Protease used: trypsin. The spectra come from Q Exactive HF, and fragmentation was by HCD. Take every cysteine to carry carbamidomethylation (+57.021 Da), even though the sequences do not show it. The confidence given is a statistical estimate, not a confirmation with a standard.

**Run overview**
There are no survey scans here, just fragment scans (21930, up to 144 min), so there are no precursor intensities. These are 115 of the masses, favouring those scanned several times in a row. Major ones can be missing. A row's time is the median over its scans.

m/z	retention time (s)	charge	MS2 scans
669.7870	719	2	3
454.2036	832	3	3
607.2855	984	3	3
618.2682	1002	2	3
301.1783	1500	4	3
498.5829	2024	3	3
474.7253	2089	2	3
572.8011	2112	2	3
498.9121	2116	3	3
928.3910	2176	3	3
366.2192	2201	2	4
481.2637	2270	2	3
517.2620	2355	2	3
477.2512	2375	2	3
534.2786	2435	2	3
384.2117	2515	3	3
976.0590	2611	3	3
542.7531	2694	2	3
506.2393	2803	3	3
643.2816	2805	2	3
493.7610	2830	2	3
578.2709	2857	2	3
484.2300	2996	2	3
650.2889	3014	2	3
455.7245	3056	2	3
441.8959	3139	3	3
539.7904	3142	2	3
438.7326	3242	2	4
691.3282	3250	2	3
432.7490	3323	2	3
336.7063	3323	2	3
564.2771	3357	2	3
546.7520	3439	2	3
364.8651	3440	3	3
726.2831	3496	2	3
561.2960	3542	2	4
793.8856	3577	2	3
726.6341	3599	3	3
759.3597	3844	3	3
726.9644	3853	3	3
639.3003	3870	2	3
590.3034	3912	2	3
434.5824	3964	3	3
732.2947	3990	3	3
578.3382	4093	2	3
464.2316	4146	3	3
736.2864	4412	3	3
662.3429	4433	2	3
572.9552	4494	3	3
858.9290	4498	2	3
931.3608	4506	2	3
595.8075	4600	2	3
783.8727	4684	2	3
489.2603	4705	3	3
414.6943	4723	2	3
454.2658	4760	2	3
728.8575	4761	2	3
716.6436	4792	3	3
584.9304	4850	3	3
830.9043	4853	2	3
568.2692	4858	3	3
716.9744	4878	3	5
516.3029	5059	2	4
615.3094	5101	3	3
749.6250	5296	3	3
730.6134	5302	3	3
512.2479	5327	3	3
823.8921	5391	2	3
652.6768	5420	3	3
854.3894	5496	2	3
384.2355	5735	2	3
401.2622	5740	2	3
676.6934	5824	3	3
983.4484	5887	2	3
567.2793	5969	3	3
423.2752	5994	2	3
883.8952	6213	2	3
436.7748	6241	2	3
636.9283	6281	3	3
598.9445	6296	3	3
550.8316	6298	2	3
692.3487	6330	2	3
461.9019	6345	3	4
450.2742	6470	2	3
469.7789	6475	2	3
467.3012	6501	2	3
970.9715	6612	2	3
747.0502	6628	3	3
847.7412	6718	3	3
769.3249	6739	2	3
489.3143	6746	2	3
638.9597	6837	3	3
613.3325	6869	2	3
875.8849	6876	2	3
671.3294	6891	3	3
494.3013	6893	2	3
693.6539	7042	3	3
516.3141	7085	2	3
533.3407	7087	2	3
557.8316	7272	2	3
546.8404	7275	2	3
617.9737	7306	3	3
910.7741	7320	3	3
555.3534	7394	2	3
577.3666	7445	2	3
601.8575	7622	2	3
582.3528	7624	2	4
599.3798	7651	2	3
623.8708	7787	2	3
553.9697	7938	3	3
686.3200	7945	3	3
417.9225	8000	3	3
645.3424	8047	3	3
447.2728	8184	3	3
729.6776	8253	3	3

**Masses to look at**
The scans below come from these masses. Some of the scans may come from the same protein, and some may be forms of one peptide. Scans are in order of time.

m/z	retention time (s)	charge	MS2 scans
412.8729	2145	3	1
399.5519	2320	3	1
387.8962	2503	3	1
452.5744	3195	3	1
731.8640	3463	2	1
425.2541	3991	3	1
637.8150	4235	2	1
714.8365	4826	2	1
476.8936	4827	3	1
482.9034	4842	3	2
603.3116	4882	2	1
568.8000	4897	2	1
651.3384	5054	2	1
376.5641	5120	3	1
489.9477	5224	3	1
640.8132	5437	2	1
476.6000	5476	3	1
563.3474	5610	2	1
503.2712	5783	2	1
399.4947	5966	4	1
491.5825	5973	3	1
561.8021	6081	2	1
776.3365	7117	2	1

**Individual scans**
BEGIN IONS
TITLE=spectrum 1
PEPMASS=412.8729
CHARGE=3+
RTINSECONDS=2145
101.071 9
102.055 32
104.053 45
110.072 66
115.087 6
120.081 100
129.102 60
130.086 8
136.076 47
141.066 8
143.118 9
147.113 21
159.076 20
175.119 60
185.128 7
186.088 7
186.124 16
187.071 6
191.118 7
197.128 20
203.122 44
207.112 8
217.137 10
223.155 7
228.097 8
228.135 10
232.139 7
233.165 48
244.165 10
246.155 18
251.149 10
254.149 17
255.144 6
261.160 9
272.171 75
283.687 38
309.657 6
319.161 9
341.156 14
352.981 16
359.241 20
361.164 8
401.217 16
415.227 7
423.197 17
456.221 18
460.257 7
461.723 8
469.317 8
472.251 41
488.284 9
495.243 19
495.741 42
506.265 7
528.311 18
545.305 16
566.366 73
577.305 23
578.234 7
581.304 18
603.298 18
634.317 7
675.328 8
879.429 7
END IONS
Match: KVYDQMAEPR, confident
Fragment ions: y2 at 272.171, y1 at 175.119, Imm-Y at 136.076, Imm-M at 104.053, y4 at 472.251, Imm-E at 102.055, y5 at 603.298, y3 at 401.217, Imm-Q at 101.071, b5 at 634.317, b4 at 506.265, y2-NH3 at 255.144

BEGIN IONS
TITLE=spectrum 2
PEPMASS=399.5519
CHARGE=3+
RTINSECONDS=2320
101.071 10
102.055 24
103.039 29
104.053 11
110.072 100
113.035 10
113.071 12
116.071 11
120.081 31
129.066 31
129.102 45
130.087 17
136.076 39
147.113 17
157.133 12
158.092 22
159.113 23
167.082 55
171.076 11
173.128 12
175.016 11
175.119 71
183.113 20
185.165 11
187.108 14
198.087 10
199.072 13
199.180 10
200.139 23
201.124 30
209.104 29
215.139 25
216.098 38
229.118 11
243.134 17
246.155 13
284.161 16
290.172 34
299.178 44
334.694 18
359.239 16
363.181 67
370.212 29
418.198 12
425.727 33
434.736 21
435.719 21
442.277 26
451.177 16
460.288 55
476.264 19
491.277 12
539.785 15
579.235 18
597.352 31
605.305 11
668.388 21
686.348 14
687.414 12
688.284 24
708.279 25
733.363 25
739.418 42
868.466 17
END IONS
Match: TNLEAAHTIAR, confident
Fragment ions: Imm-H at 110.072, y1 at 175.119, y4 at 460.288, y5^2 at 299.178, y7 at 739.418, b2 at 216.098, y5-H2O^2 at 290.172, y8-H2O^2 at 425.727, y5 at 597.352, y7^2 at 370.212, int. AH at 209.104, y4-H2O at 442.277, int. TI at 215.139, Imm-E at 102.055, y1-NH3 at 158.092, y8^2 at 434.736, y6 at 668.388, y6^2 at 334.694, y8 at 868.466, int. LE at 243.134, y3 at 359.239, y10-NH3^2 at 539.785, b2-NH3 at 199.072, y2 at 246.155, y9^2 at 491.277, b2-H2O at 198.087

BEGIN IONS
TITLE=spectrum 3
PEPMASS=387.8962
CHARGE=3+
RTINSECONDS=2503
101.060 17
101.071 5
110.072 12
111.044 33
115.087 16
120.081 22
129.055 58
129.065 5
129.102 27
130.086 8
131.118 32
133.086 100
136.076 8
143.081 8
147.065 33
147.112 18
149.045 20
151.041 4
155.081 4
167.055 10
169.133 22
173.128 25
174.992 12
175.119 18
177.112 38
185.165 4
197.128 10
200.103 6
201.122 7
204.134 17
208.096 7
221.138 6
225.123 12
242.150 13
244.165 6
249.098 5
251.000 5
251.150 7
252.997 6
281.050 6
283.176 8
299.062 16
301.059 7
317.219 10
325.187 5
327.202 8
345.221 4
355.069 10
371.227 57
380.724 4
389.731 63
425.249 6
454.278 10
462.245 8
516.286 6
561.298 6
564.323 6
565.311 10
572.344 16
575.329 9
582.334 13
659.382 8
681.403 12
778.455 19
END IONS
Match: LQAAPVQHIGK, confident
Fragment ions: y7^2 at 389.731, y1-H2O at 129.102, y7 at 778.455, y1 at 147.112, y2 at 204.134, b2 at 242.150, y5 at 582.334, b2-NH3 at 225.123, Imm-H at 110.072, y6 at 681.403, y4 at 454.278, y3 at 317.219, y5-NH3 at 565.311, int. PVQHI at 575.329, int. PVQH at 462.245, y1-NH3 at 130.086, y10-NH3^2 at 516.286, y8^2 at 425.249, Imm-Q at 101.071, int. PVQ at 325.187

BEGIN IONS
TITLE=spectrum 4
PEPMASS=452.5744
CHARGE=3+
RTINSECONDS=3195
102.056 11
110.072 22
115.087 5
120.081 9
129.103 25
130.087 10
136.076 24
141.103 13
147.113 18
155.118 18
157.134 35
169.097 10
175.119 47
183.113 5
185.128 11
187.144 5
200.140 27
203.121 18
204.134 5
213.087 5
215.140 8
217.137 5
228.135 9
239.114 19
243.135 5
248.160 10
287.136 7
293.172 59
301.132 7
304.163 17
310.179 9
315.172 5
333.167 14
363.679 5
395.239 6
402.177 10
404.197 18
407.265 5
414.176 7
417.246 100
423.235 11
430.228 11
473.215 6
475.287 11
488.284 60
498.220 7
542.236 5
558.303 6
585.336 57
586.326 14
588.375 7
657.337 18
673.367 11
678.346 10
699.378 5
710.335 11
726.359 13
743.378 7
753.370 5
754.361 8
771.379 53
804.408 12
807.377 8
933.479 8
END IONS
Match: ALTHYANPALER, confident
Fragment ions: y3 at 417.246, y4 at 488.284, y5^2 at 293.172, y5 at 585.336, b7 at 771.379, y1 at 175.119, a2 at 157.134, Imm-Y at 136.076, Imm-H at 110.072, int. TH at 239.114, b6 at 657.337, y2 at 304.163, int. PA-CO at 141.103, b2 at 185.128, b4 at 423.235, Imm-E at 102.056, int. PA at 169.097, int. THY at 402.177, y8 at 933.479, int. LT at 215.140, int. HY at 301.132, y2-NH3 at 287.136, int. THYA at 473.215, a4 at 395.239, int. LE at 243.135, b7-H2O at 753.370, int. LT-CO at 187.144, y6 at 699.378

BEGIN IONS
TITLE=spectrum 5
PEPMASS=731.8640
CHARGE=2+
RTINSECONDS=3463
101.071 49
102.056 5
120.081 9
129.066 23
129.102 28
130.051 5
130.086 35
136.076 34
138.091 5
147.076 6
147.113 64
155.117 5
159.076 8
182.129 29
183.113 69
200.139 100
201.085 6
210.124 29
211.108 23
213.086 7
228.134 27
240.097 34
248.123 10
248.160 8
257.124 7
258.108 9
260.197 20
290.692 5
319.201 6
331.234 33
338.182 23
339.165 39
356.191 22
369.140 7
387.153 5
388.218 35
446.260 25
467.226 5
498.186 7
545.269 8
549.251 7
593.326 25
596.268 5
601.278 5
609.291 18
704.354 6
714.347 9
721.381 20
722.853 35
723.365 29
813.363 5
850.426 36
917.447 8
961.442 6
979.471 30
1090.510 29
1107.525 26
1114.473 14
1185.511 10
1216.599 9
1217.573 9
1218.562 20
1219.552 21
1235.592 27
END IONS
Match: QVQQEEQFDAIK, confident
Fragment ions: a2 at 200.139, y1 at 147.113, a1 at 101.071, b3-NH3 at 339.165, y7 at 850.426, y1-NH3 at 130.086, p-H2O^2 at 722.853, int. QE-H2O at 240.097, y3 at 331.234, y8 at 979.471, y9-NH3 at 1090.510, b2-H2O at 210.124, y1-H2O at 129.102, b2 at 228.134, y10 at 1235.592, y9 at 1107.525, y5 at 593.326, y4 at 446.260, b2-NH3 at 211.108, b3-H2O at 338.182, b3 at 356.191, y2 at 260.197, y10-NH3 at 1218.562, y6 at 721.381, y10-H2O^2 at 609.291, b9-H2O at 1114.473, b10-H2O at 1185.511, y10-H2O at 1217.573, Imm-F at 120.081, int. QE at 258.108, y9-H2O^2 at 545.269, int. QQ at 257.124, int. QEE-H2O at 369.140, y6-NH3 at 704.354, b5-NH3 at 596.268, b4-NH3 at 467.226, int. QEE at 387.153, Imm-E at 102.056

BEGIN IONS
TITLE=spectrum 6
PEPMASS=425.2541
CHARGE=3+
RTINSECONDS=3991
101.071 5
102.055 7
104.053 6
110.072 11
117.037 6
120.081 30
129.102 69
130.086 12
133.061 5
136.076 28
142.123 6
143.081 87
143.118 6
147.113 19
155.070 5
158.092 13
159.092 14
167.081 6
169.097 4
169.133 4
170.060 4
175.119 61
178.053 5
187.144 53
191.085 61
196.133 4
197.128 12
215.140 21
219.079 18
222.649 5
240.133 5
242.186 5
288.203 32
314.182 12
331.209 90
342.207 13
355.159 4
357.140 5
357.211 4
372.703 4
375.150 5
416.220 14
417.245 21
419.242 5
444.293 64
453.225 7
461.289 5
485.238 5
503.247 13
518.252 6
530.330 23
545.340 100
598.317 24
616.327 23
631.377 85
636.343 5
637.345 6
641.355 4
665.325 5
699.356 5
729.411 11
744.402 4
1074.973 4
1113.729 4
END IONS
Match: IKDTGTITLGVR, confident
Fragment ions: y5 at 545.340, y3 at 331.209, y4 at 444.293, y1 at 175.119, b6-H2O at 598.317, b6 at 616.327, y1-NH3 at 158.092, y3-NH3 at 314.182, b7 at 729.411, y4^2 at 222.649, b2 at 242.186, p-H2O^3 at 419.242, int. DTGT at 375.150, b3 at 357.211

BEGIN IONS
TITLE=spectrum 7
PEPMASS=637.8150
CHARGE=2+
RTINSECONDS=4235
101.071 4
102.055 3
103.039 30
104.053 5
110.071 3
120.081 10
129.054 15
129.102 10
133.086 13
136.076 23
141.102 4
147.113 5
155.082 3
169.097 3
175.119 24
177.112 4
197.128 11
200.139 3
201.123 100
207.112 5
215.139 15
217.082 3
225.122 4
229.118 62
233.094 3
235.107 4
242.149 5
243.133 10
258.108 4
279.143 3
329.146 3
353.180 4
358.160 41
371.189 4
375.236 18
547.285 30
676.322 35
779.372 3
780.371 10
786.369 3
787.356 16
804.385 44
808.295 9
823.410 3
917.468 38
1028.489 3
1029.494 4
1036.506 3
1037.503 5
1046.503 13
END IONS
Match: DLELQEGDSLR, confident
Fragment ions: a2 at 201.123, b2 at 229.118, y7 at 804.385, b3 at 358.160, y8 at 917.468, y6 at 676.322, y5 at 547.285, y1 at 175.119, y3 at 375.236, y7-NH3 at 787.356, int. LE-CO at 215.139, y9 at 1046.503, int. LE at 243.133, int. LQ at 242.149, Imm-Q at 101.071, int. LE-H2O at 225.122, y9-NH3 at 1029.494, int. QE at 258.108, y7-H2O at 786.369, y9-H2O at 1028.489, Imm-E at 102.055

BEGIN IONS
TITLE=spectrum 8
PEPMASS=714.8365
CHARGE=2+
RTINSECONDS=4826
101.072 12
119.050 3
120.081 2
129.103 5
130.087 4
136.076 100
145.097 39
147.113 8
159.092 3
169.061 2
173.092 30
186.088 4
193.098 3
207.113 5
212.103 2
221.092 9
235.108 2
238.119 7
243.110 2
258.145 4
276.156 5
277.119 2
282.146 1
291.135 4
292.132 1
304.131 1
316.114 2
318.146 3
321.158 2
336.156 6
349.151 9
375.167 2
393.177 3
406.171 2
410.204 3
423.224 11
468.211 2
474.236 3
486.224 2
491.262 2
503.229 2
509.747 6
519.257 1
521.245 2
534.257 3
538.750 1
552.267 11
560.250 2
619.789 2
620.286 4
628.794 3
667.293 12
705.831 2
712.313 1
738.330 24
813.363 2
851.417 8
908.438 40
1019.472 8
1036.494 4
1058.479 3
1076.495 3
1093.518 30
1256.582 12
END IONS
Match: TAYGQGLADEFEK, confident
Fragment ions: Imm-Y at 136.076, y8 at 908.438, a2 at 145.097, y10 at 1093.518, b2 at 173.092, y6 at 738.330, Imm-Q at 101.072, y5 at 667.293, y11 at 1256.582, y4 at 552.267, y3 at 423.224, int. YGQ at 349.151, int. YG at 221.092, y9-NH3 at 1019.472, y7 at 851.417, y1 at 147.113, b3 at 336.156, y9-H2O^2 at 509.747, y2 at 276.156, int. AY-CO at 207.113, y1-H2O at 129.103, y11-NH3^2 at 620.286, int. GQ at 186.088, y1-NH3 at 130.087, y2-H2O at 258.145, y9 at 1036.494, y10-NH3 at 1076.495, b3-H2O at 318.146, y4-H2O at 534.257, y11^2 at 628.794, int. YG-CO at 193.098, b4 at 393.177, int. AY at 235.108, int. GQG at 243.110, y11-H2O^2 at 619.789, p-H2O^2 at 705.831, b4-H2O at 375.167, int. YGQG at 406.171, Imm-F at 120.081, int. EF at 277.119, int. ADE at 316.114, b5-H2O at 503.229, b6-H2O at 560.250, int. AYG at 292.132, y10-NH3^2 at 538.750

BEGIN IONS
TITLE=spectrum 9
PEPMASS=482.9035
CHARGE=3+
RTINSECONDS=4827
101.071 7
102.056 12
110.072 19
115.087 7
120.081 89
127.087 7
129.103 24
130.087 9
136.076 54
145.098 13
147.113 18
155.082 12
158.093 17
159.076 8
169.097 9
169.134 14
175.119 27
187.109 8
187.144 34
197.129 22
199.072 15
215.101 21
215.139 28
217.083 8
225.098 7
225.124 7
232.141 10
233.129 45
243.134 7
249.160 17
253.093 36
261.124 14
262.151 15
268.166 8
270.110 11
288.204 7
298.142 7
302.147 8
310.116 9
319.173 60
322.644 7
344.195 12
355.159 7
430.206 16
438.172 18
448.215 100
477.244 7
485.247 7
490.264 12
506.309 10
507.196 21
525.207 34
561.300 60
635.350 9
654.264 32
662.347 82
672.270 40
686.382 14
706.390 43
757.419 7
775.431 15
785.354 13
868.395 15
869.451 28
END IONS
Match: DHGQSFLTLESGR, confident
Fragment ions: y4 at 448.215, Imm-F at 120.081, y6 at 662.347, y3 at 319.173, y5 at 561.300, b6 at 672.270, b2 at 253.093, int. LT-CO at 187.144, b5 at 525.207, b6-H2O at 654.264, int. LT at 215.139, y1 at 175.119, int. LT-H2O at 197.129, b5-H2O at 507.196, Imm-H at 110.072, b4 at 438.172, y1-NH3 at 158.093, y4-H2O at 430.206, y7 at 775.431, int. ES-H2O at 199.072, b8-H2O at 868.395, b7 at 785.354, Imm-E at 102.056, y2 at 232.141, b3 at 310.116, int. ES at 217.083, y3-NH3 at 302.147, Imm-Q at 101.071, int. LE-H2O at 225.124, a2 at 225.098, int. LE at 243.134, y7-H2O at 757.419

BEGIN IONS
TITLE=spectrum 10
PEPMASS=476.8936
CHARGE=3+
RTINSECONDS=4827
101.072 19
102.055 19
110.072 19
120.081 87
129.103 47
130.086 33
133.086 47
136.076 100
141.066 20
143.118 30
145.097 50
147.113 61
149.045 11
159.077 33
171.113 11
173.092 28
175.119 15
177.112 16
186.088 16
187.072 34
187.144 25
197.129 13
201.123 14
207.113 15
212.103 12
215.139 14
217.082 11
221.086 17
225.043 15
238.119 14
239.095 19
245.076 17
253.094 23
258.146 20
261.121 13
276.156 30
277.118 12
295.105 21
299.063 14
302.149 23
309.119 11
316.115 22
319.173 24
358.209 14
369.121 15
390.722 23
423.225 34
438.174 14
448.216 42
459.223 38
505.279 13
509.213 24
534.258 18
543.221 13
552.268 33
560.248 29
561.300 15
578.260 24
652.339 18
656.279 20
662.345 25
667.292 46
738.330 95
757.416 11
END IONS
Same neutral mass as scan 8, in a different charge state and at about the same time. The peaks in common include that scan's b2, y1, y2, y3, y4, y5 and y6.
Match: TAYGQGLADEFEK, confident
Fragment ions: Imm-Y at 136.076, y6 at 738.330, Imm-F at 120.081, y1 at 147.113, a2 at 145.097, y1-H2O at 129.103, y5 at 667.292, y3 at 423.225, int. AD at 187.072, int. AD-CO at 159.077, y1-NH3 at 130.086, y4 at 552.268, y2 at 276.156, int. GL-CO at 143.118, b6-H2O at 560.248, b2 at 173.092, b6 at 578.260, int. ADE at 316.115, y2-H2O at 258.146, Imm-Q at 101.072, Imm-E at 102.055, y4-H2O at 534.258, int. DE at 245.076, int. GQ at 186.088, int. EF at 277.118, int. GL at 171.113, int. DE-CO at 217.082
Probable co-eluting peptide: DHGQAFLTLESGR (3+), giving y1 at 175.119, b2 at 253.094, y3 at 319.173, b4 at 438.174, y4 at 448.216, b5 at 509.213, y5 at 561.300, b6 at 656.279, y6 at 662.345

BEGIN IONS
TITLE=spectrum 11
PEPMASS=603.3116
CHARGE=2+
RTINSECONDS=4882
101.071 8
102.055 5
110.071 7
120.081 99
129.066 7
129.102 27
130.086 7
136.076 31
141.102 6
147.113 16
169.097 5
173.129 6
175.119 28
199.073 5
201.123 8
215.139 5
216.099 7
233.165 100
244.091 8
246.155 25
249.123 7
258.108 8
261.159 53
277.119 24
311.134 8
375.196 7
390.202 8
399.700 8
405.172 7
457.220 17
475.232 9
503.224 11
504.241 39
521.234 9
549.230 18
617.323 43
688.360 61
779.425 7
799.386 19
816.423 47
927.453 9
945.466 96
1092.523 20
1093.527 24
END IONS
Match: LFEQALEEAR, confident
Fragment ions: a2 at 233.165, Imm-F at 120.081, y8 at 945.466, y6 at 688.360, b2 at 261.159, y7 at 816.423, y5 at 617.323, y4 at 504.241, y1 at 175.119, y2 at 246.155, y9 13C at 1093.527, int. FE at 277.119, y9 at 1092.523, y7-NH3 at 799.386, y8-H2O at 927.453, b3 at 390.202, int. EQ at 258.108, Imm-Q at 101.071, int. FE-CO at 249.123, y3 at 375.196, int. FEQ at 405.172, Imm-E at 102.055

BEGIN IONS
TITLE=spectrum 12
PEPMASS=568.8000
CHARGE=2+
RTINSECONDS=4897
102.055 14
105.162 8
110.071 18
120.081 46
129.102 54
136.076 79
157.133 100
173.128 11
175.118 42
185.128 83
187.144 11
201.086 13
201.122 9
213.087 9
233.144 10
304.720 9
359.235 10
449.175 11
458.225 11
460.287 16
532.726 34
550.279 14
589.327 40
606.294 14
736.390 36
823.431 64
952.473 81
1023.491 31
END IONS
Match: LAESFETALR, confident
Fragment ions: a2 at 157.133, b2 at 185.128, y8 at 952.473, y7 at 823.431, Imm-F at 120.081, y1 at 175.118, y5 at 589.327, y6 at 736.390, y9 at 1023.491, y4 at 460.287, Imm-E at 102.055, int. AE at 201.086, y3 at 359.235

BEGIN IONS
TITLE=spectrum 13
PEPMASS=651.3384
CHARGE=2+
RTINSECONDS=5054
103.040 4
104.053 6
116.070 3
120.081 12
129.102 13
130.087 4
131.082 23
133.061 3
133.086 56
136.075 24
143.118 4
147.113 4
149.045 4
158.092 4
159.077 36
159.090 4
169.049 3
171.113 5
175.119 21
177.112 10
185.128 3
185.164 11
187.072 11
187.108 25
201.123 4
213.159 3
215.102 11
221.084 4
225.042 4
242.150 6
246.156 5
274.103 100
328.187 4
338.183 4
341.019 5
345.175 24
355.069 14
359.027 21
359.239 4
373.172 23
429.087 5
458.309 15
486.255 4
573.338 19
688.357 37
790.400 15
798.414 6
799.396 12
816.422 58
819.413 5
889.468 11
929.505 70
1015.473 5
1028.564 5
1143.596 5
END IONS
Match: SADVLQDDVLAR, confident
Fragment ions: b3 at 274.103, y8 at 929.505, y7 at 816.422, y6 at 688.357, b2 at 159.077, int. DV-CO at 187.108, a4 at 345.175, b4 at 373.172, a2 at 131.082, y1 at 175.119, y5 at 573.338, y4 at 458.309, y7-NH3 at 799.396, int. DV at 215.102, int. VL-CO at 185.164, int. AD at 187.072, y7-H2O at 798.414, int. LQ at 242.150, y10 at 1143.596, y9 at 1028.564, y2 at 246.156, int. DVL at 328.187, b5 at 486.255, y3 at 359.239, y1-NH3 at 158.092, int. VL at 213.159, int. LA at 185.128

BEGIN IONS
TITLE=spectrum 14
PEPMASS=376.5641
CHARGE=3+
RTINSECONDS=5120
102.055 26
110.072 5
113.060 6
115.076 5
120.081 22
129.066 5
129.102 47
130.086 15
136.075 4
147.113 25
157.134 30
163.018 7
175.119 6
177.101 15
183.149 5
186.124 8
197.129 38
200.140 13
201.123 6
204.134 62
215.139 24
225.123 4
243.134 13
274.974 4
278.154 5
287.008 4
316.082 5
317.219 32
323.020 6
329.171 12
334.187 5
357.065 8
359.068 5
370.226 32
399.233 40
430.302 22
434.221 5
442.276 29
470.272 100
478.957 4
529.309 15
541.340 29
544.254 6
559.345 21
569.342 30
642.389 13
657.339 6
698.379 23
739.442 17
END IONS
Match: RIEAVELLGK, confident
Fragment ions: b4 at 470.272, y2 at 204.134, y1-H2O at 129.102, b3 at 399.233, y3 at 317.219, b5 at 569.342, a4 at 442.276, Imm-E at 102.055, y1 at 147.113, int. IE-CO at 215.139, b6 at 698.379, y4 at 430.302, y5 at 559.345, y1-NH3 at 130.086, int. IE at 243.134, y2-H2O at 186.124, int. IE-H2O at 225.123

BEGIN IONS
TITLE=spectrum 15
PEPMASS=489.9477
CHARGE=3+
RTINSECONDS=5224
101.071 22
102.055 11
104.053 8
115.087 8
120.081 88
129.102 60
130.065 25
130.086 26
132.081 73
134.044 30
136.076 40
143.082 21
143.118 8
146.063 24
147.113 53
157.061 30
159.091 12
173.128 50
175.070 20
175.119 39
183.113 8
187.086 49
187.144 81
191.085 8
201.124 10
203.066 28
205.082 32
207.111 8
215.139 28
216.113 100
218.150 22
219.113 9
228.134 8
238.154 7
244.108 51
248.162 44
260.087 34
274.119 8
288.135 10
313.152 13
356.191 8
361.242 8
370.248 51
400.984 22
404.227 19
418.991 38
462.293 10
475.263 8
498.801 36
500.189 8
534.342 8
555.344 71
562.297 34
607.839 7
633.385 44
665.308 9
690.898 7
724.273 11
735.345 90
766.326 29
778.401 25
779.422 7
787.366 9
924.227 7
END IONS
Match: SDGVIAADVRPLVR, confident
Fragment ions: y10^2 at 555.344, y6^2 at 370.248, y12^2 at 633.385, y1 at 175.119, y9^2 at 498.801, b3 at 260.087, b2 at 203.066, a2 at 175.070, y13^2 at 690.898

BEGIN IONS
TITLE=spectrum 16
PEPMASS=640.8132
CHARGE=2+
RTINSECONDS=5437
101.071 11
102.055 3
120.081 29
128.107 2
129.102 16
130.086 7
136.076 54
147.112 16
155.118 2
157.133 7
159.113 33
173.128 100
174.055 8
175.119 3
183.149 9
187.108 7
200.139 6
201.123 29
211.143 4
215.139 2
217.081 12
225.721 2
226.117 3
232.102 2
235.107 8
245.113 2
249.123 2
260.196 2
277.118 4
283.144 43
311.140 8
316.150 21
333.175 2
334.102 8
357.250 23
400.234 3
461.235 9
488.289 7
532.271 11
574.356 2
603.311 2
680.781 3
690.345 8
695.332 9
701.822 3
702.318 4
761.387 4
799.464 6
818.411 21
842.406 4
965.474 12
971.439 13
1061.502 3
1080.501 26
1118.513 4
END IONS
Match: TVDFGASDMPLK, confident
Fragment ions: a2 at 173.128, b2 at 201.123, Imm-F at 120.081, y10 at 1080.501, y3 at 357.250, b3 at 316.150, y8 at 818.411, y1-H2O at 129.102, y1 at 147.112, y9 at 965.474, int. PL-CO at 183.149, y6 at 690.345, y1-NH3 at 130.086, y4 at 488.289, y7 at 761.387, int. PL at 211.143, y5 at 603.311, y2 at 260.196

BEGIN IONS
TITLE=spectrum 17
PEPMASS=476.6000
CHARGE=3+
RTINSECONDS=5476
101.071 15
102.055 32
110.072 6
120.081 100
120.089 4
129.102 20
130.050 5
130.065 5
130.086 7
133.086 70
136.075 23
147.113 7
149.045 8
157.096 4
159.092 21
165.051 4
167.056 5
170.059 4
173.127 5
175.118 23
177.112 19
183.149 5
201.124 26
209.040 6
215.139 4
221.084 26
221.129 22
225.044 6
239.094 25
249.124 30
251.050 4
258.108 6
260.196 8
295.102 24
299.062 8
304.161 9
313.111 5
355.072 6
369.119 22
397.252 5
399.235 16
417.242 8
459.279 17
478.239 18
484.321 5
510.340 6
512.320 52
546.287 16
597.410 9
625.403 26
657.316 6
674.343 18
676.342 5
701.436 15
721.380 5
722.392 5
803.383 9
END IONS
Match: RLELIEQEIER, confident
Fragment ions: b4 at 512.320, Imm-E at 102.055, b5 at 625.403, y1 at 175.118, y5 at 674.343, y4 at 546.287, b3 at 399.235, Imm-Q at 101.071, y2 at 304.161, y6 at 803.383, a5 at 597.410, y3 at 417.242, y5-NH3 at 657.316, a4 at 484.321

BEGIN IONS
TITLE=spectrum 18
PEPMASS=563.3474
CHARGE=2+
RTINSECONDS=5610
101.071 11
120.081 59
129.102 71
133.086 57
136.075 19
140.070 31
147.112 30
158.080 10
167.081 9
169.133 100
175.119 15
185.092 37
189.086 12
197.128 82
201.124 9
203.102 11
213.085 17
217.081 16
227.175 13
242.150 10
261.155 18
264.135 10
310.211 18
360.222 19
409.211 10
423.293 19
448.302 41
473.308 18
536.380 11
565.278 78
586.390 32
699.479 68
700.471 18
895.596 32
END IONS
Match: ETPVILIVNK, confident
Fragment ions: y1-H2O at 129.102, y6 at 699.479, y8^2 at 448.302, y5 at 586.390, y8 at 895.596, y1 at 147.112, y3 at 360.222, int. PVIL at 423.293, y2 at 261.155, int. PVI at 310.211, y4 at 473.308, b2-H2O at 213.085, a2 at 203.102, int. PVILI at 536.380, b4-H2O at 409.211

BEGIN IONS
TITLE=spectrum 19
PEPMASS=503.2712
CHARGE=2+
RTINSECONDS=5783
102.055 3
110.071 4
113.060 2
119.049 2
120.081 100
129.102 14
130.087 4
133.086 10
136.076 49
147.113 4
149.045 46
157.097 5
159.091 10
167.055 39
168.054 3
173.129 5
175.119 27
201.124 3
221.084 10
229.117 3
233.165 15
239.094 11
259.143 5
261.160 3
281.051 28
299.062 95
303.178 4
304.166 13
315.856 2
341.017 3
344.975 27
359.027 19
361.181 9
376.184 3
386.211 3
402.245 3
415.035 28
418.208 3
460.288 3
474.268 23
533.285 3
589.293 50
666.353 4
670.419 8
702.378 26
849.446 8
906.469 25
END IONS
Match: VGFIDIADR, confident
Fragment ions: Imm-F at 120.081, y5 at 589.293, y1 at 175.119, y6 at 702.378, y8 at 906.469, y4 at 474.268, a2 at 129.102, b3 at 304.166, y3 at 361.181, y7 at 849.446, b2 at 157.097, int. FID at 376.184

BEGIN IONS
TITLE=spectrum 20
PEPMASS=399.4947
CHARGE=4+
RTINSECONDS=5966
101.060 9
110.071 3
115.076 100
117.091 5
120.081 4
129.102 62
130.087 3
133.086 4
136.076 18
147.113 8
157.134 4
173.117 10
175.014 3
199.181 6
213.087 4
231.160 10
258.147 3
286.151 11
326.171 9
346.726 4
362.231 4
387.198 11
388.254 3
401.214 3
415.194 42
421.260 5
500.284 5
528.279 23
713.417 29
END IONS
Match: REELLIKPDILQK, confident
Fragment ions: y1-H2O at 129.102, b3 at 415.194, y6 at 713.417, b4 at 528.279, a3 at 387.198, b2 at 286.151, int. PDI at 326.171, y1 at 147.113, y7^2 at 421.260, a4 at 500.284, y1-NH3 at 130.087, y3 at 388.254, y2-NH3 at 258.147

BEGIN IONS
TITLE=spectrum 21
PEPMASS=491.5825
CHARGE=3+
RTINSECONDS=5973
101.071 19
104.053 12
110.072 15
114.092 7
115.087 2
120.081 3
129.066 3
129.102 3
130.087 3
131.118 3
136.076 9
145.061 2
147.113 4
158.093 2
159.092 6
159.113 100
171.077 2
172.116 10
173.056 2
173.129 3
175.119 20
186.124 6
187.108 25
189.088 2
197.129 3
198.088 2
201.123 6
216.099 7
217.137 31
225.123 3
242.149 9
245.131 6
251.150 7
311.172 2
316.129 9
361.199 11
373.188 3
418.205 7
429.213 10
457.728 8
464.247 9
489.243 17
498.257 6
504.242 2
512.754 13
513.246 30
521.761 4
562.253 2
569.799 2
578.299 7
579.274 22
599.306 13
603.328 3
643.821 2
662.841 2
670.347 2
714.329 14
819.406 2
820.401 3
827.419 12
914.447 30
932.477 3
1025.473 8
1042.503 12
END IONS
Match: SVMLQSLDTHWR, confident
Fragment ions: a2 at 159.113, int. ML-CO at 217.137, y8-NH3^2 at 513.246, y7 at 914.447, b2 at 187.108, y1 at 175.119, Imm-Q at 101.071, Imm-H at 110.072, y5 at 714.329, y4 at 599.306, y8-H2O^2 at 512.754, Imm-M at 104.053, y6 at 827.419, y8 at 1042.503, y2 at 361.199, int. LQ at 242.149, y7^2 at 457.728, y8-NH3 at 1025.473, y9^2 at 578.299, int. QS at 216.099, Imm-W at 159.092, y3 at 498.257, int. ML at 245.131, int. SL at 201.123, y8^2 at 521.761, int. MLQ at 373.188, int. SL-CO at 173.129, int. QS-H2O at 198.088, y1-NH3 at 158.093, y10^2 at 643.821

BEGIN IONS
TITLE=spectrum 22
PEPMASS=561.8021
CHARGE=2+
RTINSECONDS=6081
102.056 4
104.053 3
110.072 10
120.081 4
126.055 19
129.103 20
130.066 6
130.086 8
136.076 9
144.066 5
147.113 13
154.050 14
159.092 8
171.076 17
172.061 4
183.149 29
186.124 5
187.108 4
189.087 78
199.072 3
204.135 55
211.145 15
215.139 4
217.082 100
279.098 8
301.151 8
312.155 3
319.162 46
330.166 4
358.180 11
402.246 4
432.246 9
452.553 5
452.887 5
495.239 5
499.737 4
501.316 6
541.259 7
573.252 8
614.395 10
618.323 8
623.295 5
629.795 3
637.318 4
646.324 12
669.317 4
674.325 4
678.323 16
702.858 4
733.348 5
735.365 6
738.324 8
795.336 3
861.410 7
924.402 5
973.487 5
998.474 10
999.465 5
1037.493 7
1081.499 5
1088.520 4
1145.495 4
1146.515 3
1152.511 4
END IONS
Match: YDMVLVAVGR, fairly confident
Fragment ions: y6 at 614.395, Imm-Y at 136.076, b2 at 279.098, y5 at 501.316, y4 at 402.246, Imm-M at 104.053

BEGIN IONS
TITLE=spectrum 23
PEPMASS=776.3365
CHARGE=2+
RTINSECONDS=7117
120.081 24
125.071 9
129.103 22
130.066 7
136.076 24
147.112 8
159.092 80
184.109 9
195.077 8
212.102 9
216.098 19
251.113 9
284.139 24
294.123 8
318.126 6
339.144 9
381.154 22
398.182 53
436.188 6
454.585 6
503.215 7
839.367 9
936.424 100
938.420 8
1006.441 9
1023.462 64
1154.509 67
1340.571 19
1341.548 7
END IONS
Match: NPWMSPFEEMQR, fairly confident
Fragment ions: y7 at 936.424, Imm-W at 159.092, y9 at 1154.509, y8 at 1023.462, b3 at 398.182, int. PW at 284.139, Imm-F at 120.081, b3-NH3 at 381.154, y10 at 1340.571, y6 at 839.367, a2 at 184.109, y8-NH3 at 1006.441, b2 at 212.102, b2-NH3 at 195.077, int. PFEE at 503.215, int. WM at 318.126

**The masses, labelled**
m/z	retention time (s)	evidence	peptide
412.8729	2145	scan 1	KVYDQMAEPR
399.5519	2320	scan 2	TNLEAAHTIAR
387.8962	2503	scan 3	LQAAPVQHIGK
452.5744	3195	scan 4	ALTHYANPALER
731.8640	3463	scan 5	QVQQEEQFDAIK
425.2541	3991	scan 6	IKDTGTITLGVR
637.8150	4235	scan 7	DLELQEGDSLR
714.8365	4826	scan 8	TAYGQGLADEFEK
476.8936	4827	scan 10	TAYGQGLADEFEK
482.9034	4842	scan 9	DHGQSFLTLESGR
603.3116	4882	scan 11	LFEQALEEAR
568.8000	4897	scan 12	LAESFETALR
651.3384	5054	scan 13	SADVLQDDVLAR
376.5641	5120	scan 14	RIEAVELLGK
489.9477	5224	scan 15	SDGVIAADVRPLVR
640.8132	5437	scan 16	TVDFGASDMPLK
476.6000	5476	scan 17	RLELIEQEIER
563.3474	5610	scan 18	ETPVILIVNK
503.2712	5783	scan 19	VGFIDIADR
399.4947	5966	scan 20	REELLIKPDILQK
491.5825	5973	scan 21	SVMLQSLDTHWR
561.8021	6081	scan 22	YDMVLVAVGR
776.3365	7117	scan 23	NPWMSPFEEMQR